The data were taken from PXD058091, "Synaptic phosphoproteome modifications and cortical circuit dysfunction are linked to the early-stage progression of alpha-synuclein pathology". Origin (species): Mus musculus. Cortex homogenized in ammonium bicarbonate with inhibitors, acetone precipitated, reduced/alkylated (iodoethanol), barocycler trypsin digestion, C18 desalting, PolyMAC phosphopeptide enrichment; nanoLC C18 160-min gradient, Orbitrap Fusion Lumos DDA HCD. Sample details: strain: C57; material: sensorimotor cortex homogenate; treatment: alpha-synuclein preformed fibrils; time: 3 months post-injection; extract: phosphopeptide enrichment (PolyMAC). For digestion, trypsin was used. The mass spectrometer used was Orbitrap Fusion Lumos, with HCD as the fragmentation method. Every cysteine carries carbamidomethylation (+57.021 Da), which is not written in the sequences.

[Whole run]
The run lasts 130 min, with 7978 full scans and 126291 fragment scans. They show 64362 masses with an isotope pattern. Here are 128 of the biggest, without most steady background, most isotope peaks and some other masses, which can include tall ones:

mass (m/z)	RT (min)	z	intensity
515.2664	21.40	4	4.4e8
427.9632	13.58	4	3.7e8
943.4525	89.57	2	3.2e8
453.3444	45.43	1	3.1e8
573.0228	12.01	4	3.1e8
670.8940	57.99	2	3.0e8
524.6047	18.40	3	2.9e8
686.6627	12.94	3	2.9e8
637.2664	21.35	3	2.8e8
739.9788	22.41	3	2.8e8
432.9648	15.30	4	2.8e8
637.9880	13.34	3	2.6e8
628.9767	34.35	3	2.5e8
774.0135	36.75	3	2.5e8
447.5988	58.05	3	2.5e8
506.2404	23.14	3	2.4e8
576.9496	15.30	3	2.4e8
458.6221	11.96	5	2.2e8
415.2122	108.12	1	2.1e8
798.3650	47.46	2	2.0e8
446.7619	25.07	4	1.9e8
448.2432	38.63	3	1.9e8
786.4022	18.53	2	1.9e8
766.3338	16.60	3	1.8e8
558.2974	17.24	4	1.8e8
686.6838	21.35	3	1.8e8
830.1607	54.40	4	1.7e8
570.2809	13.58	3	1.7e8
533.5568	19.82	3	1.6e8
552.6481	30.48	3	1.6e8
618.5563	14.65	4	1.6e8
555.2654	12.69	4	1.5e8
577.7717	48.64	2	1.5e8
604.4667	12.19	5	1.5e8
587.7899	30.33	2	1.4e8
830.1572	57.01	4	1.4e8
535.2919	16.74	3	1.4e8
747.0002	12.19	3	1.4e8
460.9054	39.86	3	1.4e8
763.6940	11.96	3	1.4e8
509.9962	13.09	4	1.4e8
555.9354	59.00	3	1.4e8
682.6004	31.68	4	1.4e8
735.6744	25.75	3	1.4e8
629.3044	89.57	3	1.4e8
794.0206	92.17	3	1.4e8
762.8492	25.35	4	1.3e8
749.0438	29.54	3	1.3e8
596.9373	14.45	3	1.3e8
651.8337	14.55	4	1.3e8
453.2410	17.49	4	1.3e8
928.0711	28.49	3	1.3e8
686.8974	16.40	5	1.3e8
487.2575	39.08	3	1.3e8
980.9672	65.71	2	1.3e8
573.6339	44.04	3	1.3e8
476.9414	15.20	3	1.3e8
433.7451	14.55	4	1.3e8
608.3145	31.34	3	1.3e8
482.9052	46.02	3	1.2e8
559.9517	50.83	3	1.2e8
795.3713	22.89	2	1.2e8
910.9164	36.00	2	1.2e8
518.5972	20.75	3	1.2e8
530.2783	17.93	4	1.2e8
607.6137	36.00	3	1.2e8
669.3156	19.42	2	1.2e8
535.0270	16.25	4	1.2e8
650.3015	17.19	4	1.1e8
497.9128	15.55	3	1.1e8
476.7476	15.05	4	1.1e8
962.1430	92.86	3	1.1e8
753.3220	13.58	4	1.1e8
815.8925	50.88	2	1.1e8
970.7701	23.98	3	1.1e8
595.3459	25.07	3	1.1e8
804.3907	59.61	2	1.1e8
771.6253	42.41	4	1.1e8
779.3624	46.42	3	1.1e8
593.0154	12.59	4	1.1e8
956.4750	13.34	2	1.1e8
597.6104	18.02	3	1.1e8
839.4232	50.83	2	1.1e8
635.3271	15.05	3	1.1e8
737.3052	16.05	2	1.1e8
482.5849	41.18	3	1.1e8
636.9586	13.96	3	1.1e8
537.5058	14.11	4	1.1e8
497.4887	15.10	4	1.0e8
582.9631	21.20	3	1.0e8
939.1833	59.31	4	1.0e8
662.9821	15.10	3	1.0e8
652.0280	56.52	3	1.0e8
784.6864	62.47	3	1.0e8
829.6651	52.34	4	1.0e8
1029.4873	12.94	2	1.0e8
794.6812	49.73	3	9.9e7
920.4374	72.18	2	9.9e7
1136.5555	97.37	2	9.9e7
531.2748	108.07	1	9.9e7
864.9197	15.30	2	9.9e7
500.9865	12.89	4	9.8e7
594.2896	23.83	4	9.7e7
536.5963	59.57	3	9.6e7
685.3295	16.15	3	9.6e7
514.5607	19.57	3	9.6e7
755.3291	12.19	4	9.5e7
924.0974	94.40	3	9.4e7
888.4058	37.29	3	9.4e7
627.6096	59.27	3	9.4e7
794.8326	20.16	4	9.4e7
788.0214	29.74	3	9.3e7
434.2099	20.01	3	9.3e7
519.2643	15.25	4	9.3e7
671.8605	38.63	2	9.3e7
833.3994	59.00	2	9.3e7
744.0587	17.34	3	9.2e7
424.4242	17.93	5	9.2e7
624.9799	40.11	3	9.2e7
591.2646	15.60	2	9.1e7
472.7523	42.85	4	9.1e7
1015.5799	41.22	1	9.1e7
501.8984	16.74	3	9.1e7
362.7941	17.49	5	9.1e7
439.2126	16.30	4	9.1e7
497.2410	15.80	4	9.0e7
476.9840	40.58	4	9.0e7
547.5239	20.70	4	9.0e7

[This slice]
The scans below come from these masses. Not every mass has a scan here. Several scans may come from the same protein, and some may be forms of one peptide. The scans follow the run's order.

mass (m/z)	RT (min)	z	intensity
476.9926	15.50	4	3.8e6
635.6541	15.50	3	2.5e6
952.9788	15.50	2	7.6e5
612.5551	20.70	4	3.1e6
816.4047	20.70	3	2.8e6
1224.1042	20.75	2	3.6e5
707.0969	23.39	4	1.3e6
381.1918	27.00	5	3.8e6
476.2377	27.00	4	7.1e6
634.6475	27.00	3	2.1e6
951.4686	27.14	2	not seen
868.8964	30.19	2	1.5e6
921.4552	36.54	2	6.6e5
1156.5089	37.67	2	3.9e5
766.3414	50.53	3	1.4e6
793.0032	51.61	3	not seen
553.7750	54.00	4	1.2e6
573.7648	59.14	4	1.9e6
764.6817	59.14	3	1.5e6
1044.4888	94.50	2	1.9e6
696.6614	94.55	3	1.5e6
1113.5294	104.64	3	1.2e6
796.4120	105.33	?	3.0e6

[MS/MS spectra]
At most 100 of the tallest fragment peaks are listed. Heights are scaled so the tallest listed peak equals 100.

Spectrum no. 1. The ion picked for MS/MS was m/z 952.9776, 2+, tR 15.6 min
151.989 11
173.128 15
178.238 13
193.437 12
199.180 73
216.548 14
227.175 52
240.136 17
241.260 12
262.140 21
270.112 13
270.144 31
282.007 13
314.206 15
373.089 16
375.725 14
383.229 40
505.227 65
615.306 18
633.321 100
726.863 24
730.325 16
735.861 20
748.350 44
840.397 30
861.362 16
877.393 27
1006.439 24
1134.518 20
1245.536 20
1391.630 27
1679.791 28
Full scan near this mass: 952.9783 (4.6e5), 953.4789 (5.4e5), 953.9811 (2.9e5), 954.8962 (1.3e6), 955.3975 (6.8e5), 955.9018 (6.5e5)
Identified fragments:
mz,ion
262.140,y2 +DK
505.227,y5 +GGE
633.321,y6 +K
748.350,y7 +N[+0.9840]
877.393,y8 +E
1006.439,y9 +E
1134.518,y10 +K
1391.630,y12 +EQ
227.175,b2 +II
314.206,b3 +S
615.306,y6-18
383.229,b4-18
199.180,a2
Suggested sequence: IISSIEQKEEN[+0.9840]KGGEDK
Match confidence: near certain
Source protein: 14-3-3 protein epsilon (Ywhae, P62259)

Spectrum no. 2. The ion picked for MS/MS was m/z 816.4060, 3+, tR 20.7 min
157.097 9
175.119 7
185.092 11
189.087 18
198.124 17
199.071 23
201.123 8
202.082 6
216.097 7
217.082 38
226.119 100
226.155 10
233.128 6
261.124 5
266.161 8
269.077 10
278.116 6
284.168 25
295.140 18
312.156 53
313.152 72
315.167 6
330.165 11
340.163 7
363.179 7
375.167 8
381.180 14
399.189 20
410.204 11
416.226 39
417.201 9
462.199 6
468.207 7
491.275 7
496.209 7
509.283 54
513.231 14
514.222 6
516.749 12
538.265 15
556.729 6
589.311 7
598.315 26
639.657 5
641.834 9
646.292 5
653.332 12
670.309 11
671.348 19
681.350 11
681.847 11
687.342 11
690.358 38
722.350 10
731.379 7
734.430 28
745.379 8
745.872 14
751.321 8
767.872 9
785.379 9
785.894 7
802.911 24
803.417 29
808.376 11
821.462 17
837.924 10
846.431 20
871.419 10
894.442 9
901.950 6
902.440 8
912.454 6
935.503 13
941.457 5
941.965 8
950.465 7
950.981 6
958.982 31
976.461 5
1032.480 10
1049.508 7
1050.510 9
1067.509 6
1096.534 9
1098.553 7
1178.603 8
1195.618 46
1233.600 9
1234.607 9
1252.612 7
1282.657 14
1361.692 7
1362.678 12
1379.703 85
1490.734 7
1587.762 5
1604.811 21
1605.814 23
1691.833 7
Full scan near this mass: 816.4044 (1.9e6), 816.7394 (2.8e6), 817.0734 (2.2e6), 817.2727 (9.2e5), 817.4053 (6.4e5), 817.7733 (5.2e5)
Identified fragments:
mz,ion
284.168,y2 +HK
509.283,y4 +PQ
734.430,y6 +PK
821.462,y7 +S
935.503,y8 +N
1098.553,y9 +Y
1195.618,y10 +P
598.315,y10(2+)
1282.657,y11 +S
641.834,y11(2+)
1379.703,y12 +P
690.358,y12(2+)
1604.811,y14 +PQ
802.911,y14(2+)
1691.833,y15 +S
846.431,y15(2+)
958.982,y17(2+) +PQ
217.082,b2 +DT
330.165,b3 +L
417.201,b4 +S
266.161,y2-18
491.275,y4-18
1178.603,y10-17
589.311,y10-18(2+)
1361.692,y12-18
1362.678,y12-17
681.350,y12-18(2+)
681.847,y12-17(2+)
1490.734,y13-17
745.379,y13-18(2+)
745.872,y13-17(2+)
837.924,y15-17(2+)
901.950,y16-17(2+)
950.465,y17-17(2+)
1050.510,y19-18(2+)
199.071,b2-18
312.156,b3-18
399.189,b4-18
513.231,b5-18
189.087,a2
157.097,internal SP-28
185.092,internal SP
198.124,internal PQ-28
201.123,internal LS
202.082,internal SN
216.097,internal QS
226.119,internal PQ
226.155,internal PK
233.128,internal PY-28
261.124,internal PY
295.140,internal PQS-18
313.152,internal PQS
315.167,internal LSN
340.163,internal NPQ
363.179,internal PQH
375.167,internal PYN
410.204,internal PQSP
462.199,internal SPYN
538.265,internal PQSPQ
687.342,internal PYNSPK
803.417,y14(2+) M+1
1605.814,y14 M+1
Suggested sequence: DTLSNPQSPQPSPYNSPKPQHK
Match confidence: near certain
Source protein: E3 ubiquitin-protein ligase NEDD4-like (Nedd4l, Q8CFI0)

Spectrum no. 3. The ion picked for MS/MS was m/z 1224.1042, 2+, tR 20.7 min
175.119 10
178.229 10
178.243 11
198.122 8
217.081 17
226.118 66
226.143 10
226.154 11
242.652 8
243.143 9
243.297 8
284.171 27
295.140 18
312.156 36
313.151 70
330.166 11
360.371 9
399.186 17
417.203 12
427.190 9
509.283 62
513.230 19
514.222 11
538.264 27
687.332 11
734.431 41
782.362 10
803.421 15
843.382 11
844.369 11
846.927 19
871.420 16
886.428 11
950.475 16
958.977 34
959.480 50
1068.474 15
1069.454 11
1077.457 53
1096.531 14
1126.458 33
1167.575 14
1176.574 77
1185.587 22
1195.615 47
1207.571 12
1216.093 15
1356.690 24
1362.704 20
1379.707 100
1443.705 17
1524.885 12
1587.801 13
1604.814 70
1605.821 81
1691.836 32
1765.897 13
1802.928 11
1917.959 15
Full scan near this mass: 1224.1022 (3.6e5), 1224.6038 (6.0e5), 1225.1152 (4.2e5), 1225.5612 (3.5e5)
The same neutral mass as scan 2, at another charge and at about the same time. Recurring here: scan 2's y2, y4, y6, y10, y12, y14, y15 and y17(2+).
Identified fragments:
mz,ion
284.171,y2 +HK
509.283,y4 +PQ
734.431,y6 +PK
1195.615,y10
1379.707,y12 +PS
1604.814,y14 +PQ
1691.836,y15 +S
958.977,y17(2+) +PQ
217.081,b2 +DT
330.166,b3 +L
417.203,b4 +S
843.382,b8
1587.801,y14-17
950.475,y17-17(2+)
312.156,b3-18
399.186,b4-18
513.230,b5-18
514.222,b5-17
198.122,internal PQ-28
226.118,internal PQ
226.154,internal PK
295.140,internal PQS-18
313.151,internal PQS
427.190,internal SNPQ
538.264,internal PQSPQ
959.480,y17(2+) M+1
1605.821,y14 M+1
Suggested sequence: DTLSNPQSPQPSPYNSPKPQHK
Match confidence: near certain
Source protein: E3 ubiquitin-protein ligase NEDD4-like (Nedd4l, Q8CFI0)

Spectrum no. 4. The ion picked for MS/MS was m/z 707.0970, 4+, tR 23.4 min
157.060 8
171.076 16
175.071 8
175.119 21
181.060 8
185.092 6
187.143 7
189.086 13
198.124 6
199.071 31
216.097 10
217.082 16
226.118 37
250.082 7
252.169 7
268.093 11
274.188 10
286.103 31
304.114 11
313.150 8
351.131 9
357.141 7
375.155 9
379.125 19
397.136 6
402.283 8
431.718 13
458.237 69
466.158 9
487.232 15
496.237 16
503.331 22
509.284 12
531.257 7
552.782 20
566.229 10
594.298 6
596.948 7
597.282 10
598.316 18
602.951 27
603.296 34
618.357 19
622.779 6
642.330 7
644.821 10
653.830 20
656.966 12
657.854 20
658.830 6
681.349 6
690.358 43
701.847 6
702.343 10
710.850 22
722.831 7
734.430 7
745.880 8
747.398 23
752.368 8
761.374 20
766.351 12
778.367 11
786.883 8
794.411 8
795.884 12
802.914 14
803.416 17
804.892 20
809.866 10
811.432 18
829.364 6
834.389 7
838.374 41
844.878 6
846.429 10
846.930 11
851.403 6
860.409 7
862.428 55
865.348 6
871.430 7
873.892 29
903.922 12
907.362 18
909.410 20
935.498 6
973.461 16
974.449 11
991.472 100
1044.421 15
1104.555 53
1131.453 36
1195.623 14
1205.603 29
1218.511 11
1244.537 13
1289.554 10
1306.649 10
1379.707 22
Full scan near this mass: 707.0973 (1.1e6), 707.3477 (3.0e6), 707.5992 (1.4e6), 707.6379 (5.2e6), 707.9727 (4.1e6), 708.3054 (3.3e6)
Compared with scan 2, the neutral mass is about 378.16 Da heavier. The peaks in common include scan 2's y6, y8, y10, y10(2+), y12, y12(2+), y14(2+) and y15(2+).
Identified fragments:
mz,ion
509.284,y4
734.430,y6 +PK
935.498,y8 +NS
1195.623,y10 +PY
598.316,y10(2+)
1379.707,y12 +PS
690.358,y12(2+)
802.914,y14(2+) +PQ
846.429,y15(2+) +S
909.410,b8
681.349,y12-18(2+)
745.880,y13-17(2+)
811.432,b8-98
803.416,y14(2+) M+1
846.930,y15(2+) M+1
Suggested sequence: AVKDT[+79.9663]LSNPQSPQPSPYNSPKPQHK
Match confidence: toss-up
Lower-ranked matches: AVKDTLS[+79.9663]NPQSPQPSPYNSPKPQHK (long shot)
The site of the modification is ambiguous.
Source protein: E3 ubiquitin-protein ligase NEDD4-like (Nedd4l, Q8CFI0)

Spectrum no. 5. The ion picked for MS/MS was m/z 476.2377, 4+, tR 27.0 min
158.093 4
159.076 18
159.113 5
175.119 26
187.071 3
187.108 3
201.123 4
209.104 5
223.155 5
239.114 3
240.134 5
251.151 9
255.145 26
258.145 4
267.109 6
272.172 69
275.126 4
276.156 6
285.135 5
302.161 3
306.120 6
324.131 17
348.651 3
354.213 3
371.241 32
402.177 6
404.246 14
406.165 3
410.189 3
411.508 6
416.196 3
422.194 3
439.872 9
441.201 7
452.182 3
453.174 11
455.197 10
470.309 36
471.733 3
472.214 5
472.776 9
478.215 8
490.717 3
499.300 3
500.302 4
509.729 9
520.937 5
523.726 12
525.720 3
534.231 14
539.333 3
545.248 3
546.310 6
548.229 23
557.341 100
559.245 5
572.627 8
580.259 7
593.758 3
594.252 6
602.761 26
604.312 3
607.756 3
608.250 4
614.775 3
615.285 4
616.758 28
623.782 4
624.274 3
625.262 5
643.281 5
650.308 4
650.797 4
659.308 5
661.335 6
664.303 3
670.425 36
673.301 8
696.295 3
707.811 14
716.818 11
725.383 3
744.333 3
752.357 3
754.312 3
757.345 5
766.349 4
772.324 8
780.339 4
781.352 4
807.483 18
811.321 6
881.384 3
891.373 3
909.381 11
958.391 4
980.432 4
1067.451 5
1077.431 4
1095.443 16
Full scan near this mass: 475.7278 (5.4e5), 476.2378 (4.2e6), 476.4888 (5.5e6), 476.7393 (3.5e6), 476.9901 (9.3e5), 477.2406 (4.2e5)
Identified fragments:
mz,ion
175.119,y1 +R
272.172,y2 +P
371.241,y3 +V
470.309,y4 +V
557.341,y5 +S
670.425,y6 +L
807.483,y7 +H
404.246,y7(2+)
472.776,y8(2+) +H
546.310,y9(2+) +F
661.335,y11(2+) +DD
725.383,y12(2+) +K
572.627,y14(3+) +HE
187.071,b2 +DA
324.131,b3 +H
453.174,b4 +E
696.295,b6 +KD
348.651,b6(2+)
811.321,b7 +D
406.165,b7(2+)
958.391,b8 +F
1095.443,b9 +H
548.229,b9(2+)
616.758,b10(2+) +H
411.508,b10(3+)
673.301,b11(2+) +L
716.818,b12(2+) +S
478.215,b12(3+)
766.349,b13(2+) +V
158.093,y1-17
255.145,y2-17
354.213,y3-17
539.333,y5-18
306.120,b3-18
1077.431,b9-18
607.756,b10-18(2+)
608.250,b10-17(2+)
707.811,b12-18(2+)
757.345,b13-18(2+)
159.076,a2
1067.451,a9
471.733,p-18(4+)
159.113,internal SV-28
187.108,internal SV
201.123,internal LS
209.104,internal AH
223.155,internal HL-28
239.114,internal HE-28
240.134,internal EK-18
251.151,internal HL
258.145,internal EK
267.109,internal HE
275.126,internal HH
285.135,internal FH
422.194,internal FHH
Suggested sequence: DAHEKDDFHHLSVVPR
Match confidence: near certain
Source protein: Glutamate receptor ionotropic, NMDA 2B (Grin2b, Q01097)

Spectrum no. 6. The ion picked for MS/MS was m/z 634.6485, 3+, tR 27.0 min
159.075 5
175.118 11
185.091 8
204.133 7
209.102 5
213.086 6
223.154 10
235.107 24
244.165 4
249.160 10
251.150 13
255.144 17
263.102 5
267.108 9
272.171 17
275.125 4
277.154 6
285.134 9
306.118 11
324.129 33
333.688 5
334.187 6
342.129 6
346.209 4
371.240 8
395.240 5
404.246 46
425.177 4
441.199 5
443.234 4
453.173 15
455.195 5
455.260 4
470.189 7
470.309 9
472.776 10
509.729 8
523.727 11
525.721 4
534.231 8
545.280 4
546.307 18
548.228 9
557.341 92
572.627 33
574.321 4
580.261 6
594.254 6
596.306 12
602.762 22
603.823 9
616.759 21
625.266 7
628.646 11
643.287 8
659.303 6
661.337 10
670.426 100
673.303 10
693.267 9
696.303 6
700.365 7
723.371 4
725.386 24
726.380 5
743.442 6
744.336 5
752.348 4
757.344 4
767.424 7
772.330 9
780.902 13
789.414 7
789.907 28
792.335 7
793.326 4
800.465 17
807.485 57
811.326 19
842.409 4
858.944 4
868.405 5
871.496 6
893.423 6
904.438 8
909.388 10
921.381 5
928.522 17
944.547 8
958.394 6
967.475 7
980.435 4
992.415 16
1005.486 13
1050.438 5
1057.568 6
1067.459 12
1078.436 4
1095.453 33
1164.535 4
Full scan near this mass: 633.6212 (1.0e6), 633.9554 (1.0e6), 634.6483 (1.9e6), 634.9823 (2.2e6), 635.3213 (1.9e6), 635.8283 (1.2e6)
Same neutral mass as scan 5, in a different charge state and at about the same time. The peaks in common include that scan's y6, y7, y7(2+), y8(2+), y9(2+), y11(2+), y12(2+) and y14(3+).
Identified fragments:
mz,ion
175.118,y1 +R
272.171,y2 +P
371.240,y3 +V
470.309,y4 +V
557.341,y5 +S
670.426,y6 +L
807.485,y7 +H
404.246,y7(2+)
944.547,y8 +H
472.776,y8(2+)
546.307,y9(2+) +F
603.823,y10(2+) +D
661.337,y11(2+) +D
725.386,y12(2+) +K
789.907,y13(2+) +E
572.627,y14(3+) +H
596.306,y15(3+) +A
324.129,b3 +DAH
453.173,b4 +E
696.303,b6 +KD
811.326,b7 +D
958.394,b8 +F
1095.453,b9 +H
548.228,b9(2+)
616.759,b10(2+) +H
673.303,b11(2+) +L
255.144,y2-17
395.240,y7-18(2+)
780.902,y13-18(2+)
306.118,b3-18
1078.436,b9-17
757.344,b13-18(2+)
159.075,a2
425.177,a4
1067.459,a9
628.646,p-18(3+)
209.102,internal AH
223.154,internal HL-28
235.107,internal DF-28
251.150,internal HL
263.102,internal DF
267.108,internal HE
275.125,internal HH
285.134,internal FH
Suggested sequence: DAHEKDDFHHLSVVPR
Match confidence: near certain
Source protein: Glutamate receptor ionotropic, NMDA 2B (Grin2b, Q01097)

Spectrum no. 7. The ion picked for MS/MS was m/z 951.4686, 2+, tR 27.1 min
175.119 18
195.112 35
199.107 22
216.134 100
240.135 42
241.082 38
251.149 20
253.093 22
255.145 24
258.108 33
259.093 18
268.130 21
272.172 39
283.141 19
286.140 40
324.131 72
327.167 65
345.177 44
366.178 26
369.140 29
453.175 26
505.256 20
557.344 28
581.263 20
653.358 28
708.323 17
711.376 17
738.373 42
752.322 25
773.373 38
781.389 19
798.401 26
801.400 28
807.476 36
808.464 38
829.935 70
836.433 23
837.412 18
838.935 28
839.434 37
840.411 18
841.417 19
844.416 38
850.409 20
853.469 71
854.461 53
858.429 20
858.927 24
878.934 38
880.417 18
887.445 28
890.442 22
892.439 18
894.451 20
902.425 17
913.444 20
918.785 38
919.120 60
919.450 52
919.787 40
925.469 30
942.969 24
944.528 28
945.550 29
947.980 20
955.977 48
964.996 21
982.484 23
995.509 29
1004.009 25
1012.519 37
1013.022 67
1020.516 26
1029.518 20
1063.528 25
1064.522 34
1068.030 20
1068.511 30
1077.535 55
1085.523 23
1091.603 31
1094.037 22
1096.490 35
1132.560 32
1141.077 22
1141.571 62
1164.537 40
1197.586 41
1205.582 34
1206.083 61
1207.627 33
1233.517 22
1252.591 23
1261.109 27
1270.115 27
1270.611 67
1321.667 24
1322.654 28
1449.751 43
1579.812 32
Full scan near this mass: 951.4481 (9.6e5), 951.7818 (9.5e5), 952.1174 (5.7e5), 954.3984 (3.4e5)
Same neutral mass as scan 5, in a different charge state and at about the same time. Shared peaks include scan 5's b3, b4, y1, y2, y5 and y7.
Identified fragments:
mz,ion
175.119,y1 +R
272.172,y2 +P
557.344,y5 +SVV
807.476,y7 +HL
944.528,y8 +H
1091.603,y9 +F
1321.667,y11 +DD
1449.751,y12 +K
858.429,y14(2+) +HE
324.131,b3 +DAH
453.175,b4 +E
581.263,b5 +K
255.145,y2-17
781.389,y13-17(2+)
942.969,p-17(2+)
858.927,y14(2+) M+1
Suggested sequence: DAHEKDDFHHLSVVPR
Match confidence: very likely
Source protein: Glutamate receptor ionotropic, NMDA 2B (Grin2b, Q01097)

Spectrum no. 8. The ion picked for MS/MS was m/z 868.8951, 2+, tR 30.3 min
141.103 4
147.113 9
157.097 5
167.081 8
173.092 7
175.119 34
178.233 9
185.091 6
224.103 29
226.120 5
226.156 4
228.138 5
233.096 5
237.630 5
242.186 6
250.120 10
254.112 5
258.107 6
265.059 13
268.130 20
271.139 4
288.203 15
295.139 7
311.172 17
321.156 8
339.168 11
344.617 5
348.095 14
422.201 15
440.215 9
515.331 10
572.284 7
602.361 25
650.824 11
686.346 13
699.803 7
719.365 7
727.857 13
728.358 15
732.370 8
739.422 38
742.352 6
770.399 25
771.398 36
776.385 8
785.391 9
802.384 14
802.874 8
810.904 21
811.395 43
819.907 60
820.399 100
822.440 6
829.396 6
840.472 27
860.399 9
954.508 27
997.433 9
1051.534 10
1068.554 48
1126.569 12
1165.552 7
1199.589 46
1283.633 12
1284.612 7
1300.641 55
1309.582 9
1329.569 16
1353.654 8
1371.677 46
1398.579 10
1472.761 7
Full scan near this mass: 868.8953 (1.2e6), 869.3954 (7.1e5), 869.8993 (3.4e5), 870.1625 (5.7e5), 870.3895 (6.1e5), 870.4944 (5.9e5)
Identified fragments:
mz,ion
175.119,y1 +R
288.203,y2 +L
515.331,y4 +NI
602.361,y5 +S
739.422,y6 +H
840.472,y7 +T
954.508,y8 +N
1068.554,y9 +N
1199.589,y10 +M
1300.641,y11 +T
650.824,y11(2+)
1371.677,y12 +A
686.346,y12(2+)
785.391,y14(2+) +PT
265.059,b2 +S[+79.9663]P
1051.534,y9-17
727.857,y13-18(2+)
728.358,y13-17(2+)
776.385,y14-18(2+)
167.081,b2-98
268.130,b3-98
348.095,b3-18
339.168,b4-98
440.215,b5-98
819.907,p-98(2+)
173.092,internal TA
233.096,internal TM
Suggested sequence: S[+79.9663]PTATMNNTHSNILR
Match confidence: likely
Lower-ranked matches: SPT[+79.9663]ATMNNTHSNILR (long shot)
The site of the modification is ambiguous.
Source protein: Glutamate receptor ionotropic, NMDA 2B (Grin2b, Q01097)

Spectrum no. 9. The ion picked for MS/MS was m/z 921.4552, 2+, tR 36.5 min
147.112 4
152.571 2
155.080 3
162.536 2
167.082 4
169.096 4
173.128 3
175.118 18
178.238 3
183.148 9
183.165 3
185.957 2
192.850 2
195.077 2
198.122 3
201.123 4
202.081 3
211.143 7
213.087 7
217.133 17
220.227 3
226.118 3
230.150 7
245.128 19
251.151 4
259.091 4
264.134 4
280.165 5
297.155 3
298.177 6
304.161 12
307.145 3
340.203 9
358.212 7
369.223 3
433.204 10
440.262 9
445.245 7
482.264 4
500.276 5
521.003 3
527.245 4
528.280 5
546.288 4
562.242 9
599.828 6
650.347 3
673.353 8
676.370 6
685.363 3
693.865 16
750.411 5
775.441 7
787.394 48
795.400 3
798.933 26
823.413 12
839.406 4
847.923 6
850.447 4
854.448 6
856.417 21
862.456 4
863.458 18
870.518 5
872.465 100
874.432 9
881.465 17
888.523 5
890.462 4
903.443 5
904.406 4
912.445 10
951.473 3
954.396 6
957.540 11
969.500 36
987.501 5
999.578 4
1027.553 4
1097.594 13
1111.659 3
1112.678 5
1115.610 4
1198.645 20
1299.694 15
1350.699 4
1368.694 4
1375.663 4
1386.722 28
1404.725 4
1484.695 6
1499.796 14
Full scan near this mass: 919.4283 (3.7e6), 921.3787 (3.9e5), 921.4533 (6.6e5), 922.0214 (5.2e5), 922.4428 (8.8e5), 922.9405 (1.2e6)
Identified fragments:
mz,ion
175.118,y1 +R
304.161,y2 +E
433.204,y3 +E
562.242,y4 +E
787.394,y6 +PK
954.396,y7 +S[+79.9663]
1484.695,y12
847.923,y14(2+) +PI
245.128,b2 +FP
358.212,b3 +I
445.245,b4 +S
546.288,b5 +T
775.441,b7 +TK
888.523,b8 +I
856.417,y7-98
969.500,y8-98
1097.594,y9-98
1198.645,y10-98
599.828,y10-98(2+)
1299.694,y11-98
650.347,y11-98(2+)
1386.722,y12-98
693.865,y12-98(2+)
1499.796,y13-98
750.411,y13-98(2+)
798.933,y14-98(2+)
839.406,y14-17(2+)
340.203,b3-18
528.280,b5-18
870.518,b8-18
957.540,b9-98
217.133,a2
872.465,p-98(2+)
912.445,p-18(2+)
173.128,internal IS-28
183.148,internal PI-28
201.123,internal IS
211.143,internal PI
230.150,internal TK
259.091,internal EE
280.165,internal PIS-18
298.177,internal PIS
Suggested sequence: FPISTTKIS[+79.9663]PKEEER
Match confidence: near certain
Source protein: Protein phosphatase 1 regulatory subunit 12A (Ppp1r12a, Q9DBR7)

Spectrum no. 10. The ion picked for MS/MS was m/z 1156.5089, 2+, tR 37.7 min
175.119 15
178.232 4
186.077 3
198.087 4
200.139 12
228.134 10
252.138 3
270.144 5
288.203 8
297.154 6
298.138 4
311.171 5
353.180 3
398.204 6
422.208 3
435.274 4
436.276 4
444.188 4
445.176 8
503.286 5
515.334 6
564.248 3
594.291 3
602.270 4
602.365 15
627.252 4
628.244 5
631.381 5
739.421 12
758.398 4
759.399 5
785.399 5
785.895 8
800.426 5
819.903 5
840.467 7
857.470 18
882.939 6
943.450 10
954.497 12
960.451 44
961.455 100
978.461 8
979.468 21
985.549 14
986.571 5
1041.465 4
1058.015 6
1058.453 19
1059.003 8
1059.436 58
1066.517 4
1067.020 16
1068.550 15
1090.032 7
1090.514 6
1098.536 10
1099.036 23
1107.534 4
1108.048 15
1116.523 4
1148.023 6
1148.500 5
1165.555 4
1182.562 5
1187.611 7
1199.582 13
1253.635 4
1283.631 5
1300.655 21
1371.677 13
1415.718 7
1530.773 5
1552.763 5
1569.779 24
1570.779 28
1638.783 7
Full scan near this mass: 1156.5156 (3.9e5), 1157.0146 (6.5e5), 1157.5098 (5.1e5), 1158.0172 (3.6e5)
Identified fragments:
mz,ion
175.119,y1 +R
288.203,y2 +L
515.334,y4 +NI
602.365,y5 +S
739.421,y6 +H
840.467,y7 +T
954.497,y8 +N
1068.550,y9 +N
1199.582,y10 +M
1300.655,y11 +T
1371.677,y12 +A
1569.779,y14 +PT
785.399,y14(2+)
1182.562,y10-17
1283.631,y11-17
1552.763,y14-17
1638.783,y15-98
819.903,y15-98(2+)
198.087,b2-18
297.154,b3-18
298.138,b3-17
398.204,b4-64
444.188,b4-18
445.176,b4-17
1107.534,p-98(2+)
270.144,internal PTA
785.895,y14(2+) M+1
1570.779,y14 M+1
Suggested sequence: QSVM[+15.9949]NS[+79.9663]PTATMNNTHSNILR
Match confidence: near certain
Source protein: Glutamate receptor ionotropic, NMDA 2B (Grin2b, Q01097)

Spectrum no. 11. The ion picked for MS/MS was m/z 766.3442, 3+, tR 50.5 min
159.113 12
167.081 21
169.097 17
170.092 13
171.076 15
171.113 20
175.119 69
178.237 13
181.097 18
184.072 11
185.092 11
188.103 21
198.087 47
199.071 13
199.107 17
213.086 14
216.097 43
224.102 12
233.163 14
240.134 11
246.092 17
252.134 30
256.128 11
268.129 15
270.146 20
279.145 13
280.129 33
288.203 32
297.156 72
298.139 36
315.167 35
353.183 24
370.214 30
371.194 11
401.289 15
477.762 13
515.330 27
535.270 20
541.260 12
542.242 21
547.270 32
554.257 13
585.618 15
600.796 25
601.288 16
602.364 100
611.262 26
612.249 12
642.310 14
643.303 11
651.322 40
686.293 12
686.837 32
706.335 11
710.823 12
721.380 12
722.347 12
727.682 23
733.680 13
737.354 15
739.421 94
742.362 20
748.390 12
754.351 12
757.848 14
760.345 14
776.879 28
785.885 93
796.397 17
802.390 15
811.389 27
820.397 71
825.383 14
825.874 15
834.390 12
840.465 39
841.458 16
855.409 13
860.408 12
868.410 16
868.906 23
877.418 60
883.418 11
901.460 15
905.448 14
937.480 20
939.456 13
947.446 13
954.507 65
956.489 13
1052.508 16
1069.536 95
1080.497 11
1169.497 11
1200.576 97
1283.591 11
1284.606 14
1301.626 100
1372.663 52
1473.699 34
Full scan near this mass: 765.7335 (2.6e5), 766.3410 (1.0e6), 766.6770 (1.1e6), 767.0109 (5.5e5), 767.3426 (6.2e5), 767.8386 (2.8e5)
Against scan 10, the neutral mass is about 14.99 Da lighter. The peaks in common include scan 10's y1, y2, y4, y5, y6, y7 and y8.
Identified fragments:
mz,ion
175.119,y1 +R
288.203,y2 +L
401.289,y3 +I
515.330,y4 +N
602.364,y5 +S
739.421,y6 +H
370.214,y6(2+)
840.465,y7 +T
954.507,y8 +N
477.762,y8(2+)
1069.536,y9 +N[+0.9840]
535.270,y9(2+)
1200.576,y10 +M
600.796,y10(2+)
1301.626,y11 +T
651.322,y11(2+)
1372.663,y12 +A
686.837,y12(2+)
825.874,y14(2+) +PT[+79.9663]
216.097,b2 +QS
315.167,b3 +V
937.480,y8-17
1052.508,y9-17
1284.606,y11-17
642.310,y11-18(2+)
776.879,y14-98(2+)
820.397,y15-98(2+)
877.418,y16-98(2+)
198.087,b2-18
199.071,b2-17
297.156,b3-18
298.139,b3-17
542.242,b5-18
188.103,a2
733.680,p-98(3+)
760.345,p-18(3+)
167.081,internal SP-18
185.092,internal SP
246.092,internal MN
Suggested sequence: QSVMNSPT[+79.9663]ATMN[+0.9840]NTHSNILR
Match confidence: very likely
Source protein: Glutamate receptor ionotropic, NMDA 2B (Grin2b, Q01097)

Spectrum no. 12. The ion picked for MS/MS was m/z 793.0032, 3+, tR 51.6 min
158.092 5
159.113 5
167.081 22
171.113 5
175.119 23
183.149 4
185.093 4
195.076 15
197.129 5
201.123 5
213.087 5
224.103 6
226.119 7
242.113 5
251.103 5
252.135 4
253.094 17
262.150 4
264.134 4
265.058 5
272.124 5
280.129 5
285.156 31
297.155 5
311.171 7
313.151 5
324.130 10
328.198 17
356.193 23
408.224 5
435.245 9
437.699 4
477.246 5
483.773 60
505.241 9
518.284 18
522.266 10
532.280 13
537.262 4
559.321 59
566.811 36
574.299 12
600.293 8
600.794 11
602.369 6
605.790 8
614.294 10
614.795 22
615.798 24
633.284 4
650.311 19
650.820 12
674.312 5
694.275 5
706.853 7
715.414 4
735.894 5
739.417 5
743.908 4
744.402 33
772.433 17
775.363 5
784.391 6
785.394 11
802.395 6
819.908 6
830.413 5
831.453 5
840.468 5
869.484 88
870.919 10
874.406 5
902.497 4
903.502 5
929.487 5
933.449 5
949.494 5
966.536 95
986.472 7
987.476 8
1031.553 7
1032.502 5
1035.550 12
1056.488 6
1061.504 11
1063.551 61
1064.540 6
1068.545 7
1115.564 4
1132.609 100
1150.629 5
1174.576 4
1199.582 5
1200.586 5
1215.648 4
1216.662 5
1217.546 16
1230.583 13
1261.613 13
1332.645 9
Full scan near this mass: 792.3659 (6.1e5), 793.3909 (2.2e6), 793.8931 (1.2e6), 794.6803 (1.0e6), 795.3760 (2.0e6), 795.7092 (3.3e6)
Identified fragments:
mz,ion
175.119,y1 +R
602.369,y5
739.417,y6 +H
840.468,y7 +T
1068.545,y9 +NN
1199.582,y10 +M
600.293,y10(2+)
650.820,y11(2+) +T
785.394,y14(2+) +PTA
158.092,y1-17
819.908,y15-98(2+)
297.155,b3-98
600.794,y10(2+) M+1
1200.586,y10 M+1
Suggested sequence: QS[+79.9663]VMNS[+79.9663]PTATMNNTHSNILR selected as M+1
Match confidence: very likely
Source protein: Glutamate receptor ionotropic, NMDA 2B (Grin2b, Q01097)

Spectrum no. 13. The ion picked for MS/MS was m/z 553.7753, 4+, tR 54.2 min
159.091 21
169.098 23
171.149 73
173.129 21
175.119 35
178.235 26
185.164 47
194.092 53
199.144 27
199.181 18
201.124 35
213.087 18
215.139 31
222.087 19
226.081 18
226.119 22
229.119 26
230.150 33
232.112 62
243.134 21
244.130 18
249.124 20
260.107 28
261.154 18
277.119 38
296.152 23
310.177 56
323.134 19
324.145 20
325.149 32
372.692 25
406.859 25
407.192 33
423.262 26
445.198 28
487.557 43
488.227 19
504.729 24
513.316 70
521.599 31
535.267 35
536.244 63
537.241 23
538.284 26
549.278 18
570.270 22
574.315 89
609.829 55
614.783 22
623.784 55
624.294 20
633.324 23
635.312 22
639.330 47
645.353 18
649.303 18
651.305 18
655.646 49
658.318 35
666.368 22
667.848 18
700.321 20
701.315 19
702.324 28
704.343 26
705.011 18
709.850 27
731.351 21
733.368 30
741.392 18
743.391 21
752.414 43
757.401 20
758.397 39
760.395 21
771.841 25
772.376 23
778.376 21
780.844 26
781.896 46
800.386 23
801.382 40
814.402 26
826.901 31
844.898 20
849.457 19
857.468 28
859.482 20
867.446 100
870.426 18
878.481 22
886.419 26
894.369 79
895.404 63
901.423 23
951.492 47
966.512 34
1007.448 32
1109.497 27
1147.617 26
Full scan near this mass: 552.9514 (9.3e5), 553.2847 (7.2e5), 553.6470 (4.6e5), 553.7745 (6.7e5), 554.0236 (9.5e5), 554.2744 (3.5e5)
Identified fragments:
mz,ion
310.177,y2 +YK
423.262,y3 +I
538.284,y4 +D
639.330,y5 +T
752.414,y6 +L
867.446,y7 +D
966.512,y8 +V
709.850,y11(2+) +WEH
778.376,y12(2+) +H
826.901,y13(2+) +P
870.426,y14(2+) +S
704.343,y17(3+) +KEN
230.150,b2 +TK
1109.497,b9
623.784,b10(2+) +H
487.557,b12(3+) +VD
895.404,b15(2+) +LTD
614.783,b10-18(2+)
886.419,b15-18(2+)
549.278,p-18(4+)
159.091,immonium W
Suggested sequence: TKENSPHWEHVDLTDIYK
Match confidence: near certain
Source protein: Glutamate receptor ionotropic, NMDA 2B (Grin2b, Q01097)

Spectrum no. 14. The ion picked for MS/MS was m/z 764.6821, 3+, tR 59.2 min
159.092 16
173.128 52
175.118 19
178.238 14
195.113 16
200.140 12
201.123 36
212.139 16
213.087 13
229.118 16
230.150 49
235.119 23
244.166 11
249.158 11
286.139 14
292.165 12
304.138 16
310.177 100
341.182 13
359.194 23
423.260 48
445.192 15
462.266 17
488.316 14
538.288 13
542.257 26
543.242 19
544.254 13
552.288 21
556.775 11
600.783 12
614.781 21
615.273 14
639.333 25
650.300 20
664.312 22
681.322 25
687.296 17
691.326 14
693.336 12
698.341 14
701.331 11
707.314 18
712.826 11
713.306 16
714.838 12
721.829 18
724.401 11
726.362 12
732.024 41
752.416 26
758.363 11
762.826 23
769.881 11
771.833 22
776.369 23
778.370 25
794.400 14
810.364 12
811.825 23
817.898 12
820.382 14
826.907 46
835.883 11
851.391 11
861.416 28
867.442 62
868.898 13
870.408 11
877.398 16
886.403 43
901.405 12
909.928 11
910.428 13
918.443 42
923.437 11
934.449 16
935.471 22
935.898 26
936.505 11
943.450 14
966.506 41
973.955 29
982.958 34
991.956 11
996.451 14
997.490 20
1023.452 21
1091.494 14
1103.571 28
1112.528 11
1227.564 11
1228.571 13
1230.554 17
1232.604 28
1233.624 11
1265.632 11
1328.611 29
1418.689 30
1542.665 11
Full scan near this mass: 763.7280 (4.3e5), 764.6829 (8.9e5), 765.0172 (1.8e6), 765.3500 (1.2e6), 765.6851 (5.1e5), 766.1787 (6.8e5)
Against scan 13, the neutral mass is about 79.95 Da heavier. The peaks in common include scan 13's y3, y4, y5, y6, y7, y8, y12(2+) and y13(2+).
Identified fragments:
mz,ion
310.177,y2 +YK
423.260,y3 +I
538.288,y4 +D
639.333,y5 +T
752.416,y6 +L
867.442,y7 +D
966.506,y8 +V
1103.571,y9 +H
552.288,y9(2+)
1232.604,y10 +E
1418.689,y11 +W
778.370,y12(2+) +H
826.907,y13(2+) +P
230.150,b2 +TK
359.194,b3 +E
713.306,b11(2+)
292.165,y2-18
701.331,y11-17(2+)
817.898,y13-18(2+)
861.416,y14-98(2+)
901.405,y14-18(2+)
918.443,y15-98(2+)
982.958,y16-98(2+)
212.139,b2-18
341.182,b3-18
542.257,b5-98
776.369,b7-98
1091.494,b9-98
614.781,b10-98(2+)
664.312,b11-98(2+)
721.829,b12-98(2+)
886.403,b15-98(2+)
732.024,p-98(3+)
201.123,internal DL-28
229.118,internal DL
235.119,internal PH
445.192,internal DLTD
687.296,internal PHWEH
159.092,immonium W
Suggested sequence: TKENS[+79.9663]PHWEHVDLTDIYK
Match confidence: near certain
Source protein: Glutamate receptor ionotropic, NMDA 2B (Grin2b, Q01097)

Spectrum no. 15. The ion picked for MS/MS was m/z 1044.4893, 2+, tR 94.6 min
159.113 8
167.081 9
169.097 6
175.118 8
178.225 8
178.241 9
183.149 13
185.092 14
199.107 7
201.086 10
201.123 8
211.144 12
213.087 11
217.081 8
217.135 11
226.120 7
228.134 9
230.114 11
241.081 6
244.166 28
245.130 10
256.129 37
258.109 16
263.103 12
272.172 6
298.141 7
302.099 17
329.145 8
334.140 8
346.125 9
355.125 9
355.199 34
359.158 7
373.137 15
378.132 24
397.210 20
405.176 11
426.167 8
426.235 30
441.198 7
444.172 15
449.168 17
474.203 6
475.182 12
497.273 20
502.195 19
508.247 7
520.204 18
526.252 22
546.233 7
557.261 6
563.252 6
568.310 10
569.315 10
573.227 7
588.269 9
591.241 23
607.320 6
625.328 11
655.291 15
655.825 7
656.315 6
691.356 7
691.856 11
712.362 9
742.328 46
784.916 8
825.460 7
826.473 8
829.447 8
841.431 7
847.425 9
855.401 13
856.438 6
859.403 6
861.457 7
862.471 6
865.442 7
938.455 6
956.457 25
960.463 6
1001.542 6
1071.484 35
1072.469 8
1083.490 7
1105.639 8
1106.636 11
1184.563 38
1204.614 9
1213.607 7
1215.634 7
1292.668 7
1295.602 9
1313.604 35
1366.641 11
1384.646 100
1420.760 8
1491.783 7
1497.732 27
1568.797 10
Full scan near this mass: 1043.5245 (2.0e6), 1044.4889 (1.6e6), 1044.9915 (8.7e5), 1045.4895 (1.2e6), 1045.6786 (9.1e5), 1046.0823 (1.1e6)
Identified fragments:
mz,ion
397.210,y3 +SYK
526.252,y4 +E
655.291,y5 +E
742.328,y6 +S
855.401,y7 +L
956.457,y8 +T
1071.484,y9 +D
1184.563,y10 +L
1313.604,y11 +E
1384.646,y12 +A
1497.732,y13 +I
1568.797,y14 +A
405.176,b4
520.204,b5 +D
591.241,b6 +A
508.247,y4-18
938.455,y8-18
1295.602,y11-18
1366.641,y12-18
502.195,b5-18
573.227,b6-18
302.099,internal DDA
334.140,internal AFD
346.125,internal SEE
378.132,internal FDD
449.168,internal AFDD
Suggested sequence: AAFDDAIAELDTLSEESYK
Match confidence: near certain
Source protein: 14-3-3 protein epsilon (Ywhae, P62259)

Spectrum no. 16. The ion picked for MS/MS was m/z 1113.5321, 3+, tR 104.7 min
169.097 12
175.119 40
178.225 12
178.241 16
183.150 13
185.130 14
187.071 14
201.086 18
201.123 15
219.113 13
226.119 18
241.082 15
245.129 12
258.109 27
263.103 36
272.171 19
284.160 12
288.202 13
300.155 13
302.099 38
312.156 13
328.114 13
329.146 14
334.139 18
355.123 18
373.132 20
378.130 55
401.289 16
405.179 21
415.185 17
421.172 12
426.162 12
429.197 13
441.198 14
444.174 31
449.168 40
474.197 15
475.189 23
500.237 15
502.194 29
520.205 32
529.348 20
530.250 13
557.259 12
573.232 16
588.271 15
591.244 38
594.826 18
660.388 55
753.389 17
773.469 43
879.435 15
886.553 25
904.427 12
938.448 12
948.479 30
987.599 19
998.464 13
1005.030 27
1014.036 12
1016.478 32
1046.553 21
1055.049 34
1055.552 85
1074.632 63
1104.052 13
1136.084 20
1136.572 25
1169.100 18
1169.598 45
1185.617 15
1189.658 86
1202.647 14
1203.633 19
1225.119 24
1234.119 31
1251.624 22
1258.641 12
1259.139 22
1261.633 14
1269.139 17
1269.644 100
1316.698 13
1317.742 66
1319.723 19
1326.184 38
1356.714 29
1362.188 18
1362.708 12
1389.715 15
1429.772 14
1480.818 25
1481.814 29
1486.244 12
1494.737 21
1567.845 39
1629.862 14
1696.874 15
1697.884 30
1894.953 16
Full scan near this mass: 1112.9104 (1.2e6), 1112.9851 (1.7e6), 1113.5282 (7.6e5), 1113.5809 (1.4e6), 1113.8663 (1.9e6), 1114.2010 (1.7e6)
Relative to scan 15, this peptide measures about 1250.61 Da heavier. Recurring here: scan 15's b4, b5 and b6.
Identified fragments:
mz,ion
175.119,y1 +R
288.202,y2 +L
401.289,y3 +L
529.348,y4 +Q
660.388,y5 +M
773.469,y6 +I
886.553,y7 +L
987.599,y8 +T
1074.632,y9 +S
1189.658,y10 +D
1317.742,y11 +K
1480.818,y12 +Y
1567.845,y13 +S
1696.874,y14 +E
1104.052,y18(2+)
405.179,b4
520.205,b5 +D
591.244,b6 +A
1894.953,y16-98
1055.049,y18-98(2+)
1169.100,y20-98(2+)
1269.139,y22-98(2+)
502.194,b5-18
573.232,b6-18
300.155,internal DAI
302.099,internal DDA
334.139,internal AFD
378.130,internal FDD
415.185,internal DDAI
429.197,internal AELD
449.168,internal AFDD
1055.552,y18-98(2+) M+1
1169.598,y20-98(2+) M+1
1481.814,y12 M+1
1697.884,y14 M+1
Suggested sequence: AAFDDAIAELDTLS[+79.9663]EESYKDSTLIMQLLR
Match confidence: likely
Lower-ranked matches: AAFDDAIAELDT[+79.9663]LSEESYKDSTLIMQLLR (long shot)
The site of the modification is ambiguous.
Source protein: 14-3-3 protein epsilon (Ywhae, P62259)

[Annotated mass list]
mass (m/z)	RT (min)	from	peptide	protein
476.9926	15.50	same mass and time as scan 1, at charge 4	IISSIEQKEEN[+0.9840]KGGEDK	Ywhae
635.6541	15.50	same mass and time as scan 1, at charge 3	IISSIEQKEEN[+0.9840]KGGEDK	Ywhae
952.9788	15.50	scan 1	IISSIEQKEEN[+0.9840]KGGEDK	Ywhae
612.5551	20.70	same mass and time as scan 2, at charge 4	DTLSNPQSPQPSPYNSPKPQHK	Nedd4l
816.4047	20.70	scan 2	DTLSNPQSPQPSPYNSPKPQHK	Nedd4l
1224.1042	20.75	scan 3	DTLSNPQSPQPSPYNSPKPQHK	Nedd4l
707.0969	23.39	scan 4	AVKDT[+79.9663]LSNPQSPQPSPYNSPKPQHK (site uncertain)	Nedd4l
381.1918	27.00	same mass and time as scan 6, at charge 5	DAHEKDDFHHLSVVPR	Grin2b
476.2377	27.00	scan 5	DAHEKDDFHHLSVVPR	Grin2b
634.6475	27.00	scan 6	DAHEKDDFHHLSVVPR	Grin2b
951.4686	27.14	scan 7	DAHEKDDFHHLSVVPR	Grin2b
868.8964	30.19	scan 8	S[+79.9663]PTATMNNTHSNILR (site uncertain)	Grin2b
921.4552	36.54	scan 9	FPISTTKIS[+79.9663]PKEEER	Ppp1r12a
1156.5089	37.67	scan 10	QSVM[+15.9949]NS[+79.9663]PTATMNNTHSNILR	Grin2b
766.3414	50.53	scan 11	QSVMNSPT[+79.9663]ATMN[+0.9840]NTHSNILR	Grin2b
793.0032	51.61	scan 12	QS[+79.9663]VMNS[+79.9663]PTATMNNTHSNILR selected as M+1	Grin2b
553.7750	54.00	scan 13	TKENSPHWEHVDLTDIYK	Grin2b
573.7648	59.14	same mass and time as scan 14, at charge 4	TKENS[+79.9663]PHWEHVDLTDIYK	Grin2b
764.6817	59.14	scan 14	TKENS[+79.9663]PHWEHVDLTDIYK	Grin2b
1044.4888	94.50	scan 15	AAFDDAIAELDTLSEESYK	Ywhae
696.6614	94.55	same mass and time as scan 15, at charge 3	AAFDDAIAELDTLSEESYK	Ywhae
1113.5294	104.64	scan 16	AAFDDAIAELDTLS[+79.9663]EESYKDSTLIMQLLR (site uncertain)	Ywhae
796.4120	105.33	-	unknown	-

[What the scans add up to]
- Scans 1, 15 and 16: 3 peptides of 14-3-3 protein epsilon (Ywhae, P62259). These scans cover residues 62-78 and 197-225 of its 255 residues.
- Scans 2, 3 and 4: 2 peptides of E3 ubiquitin-protein ligase NEDD4-like (Nedd4l, Q8CFI0). These scans cover residues 498-522 of its 1004 residues.
- Scans 5, 6, 7, 8, 10, 11, 12, 13 and 14: 4 peptides of Glutamate receptor ionotropic, NMDA 2B (Grin2b, Q01097). These scans cover residues 52-67, 881-900 and 1139-1156 of its 1482 residues.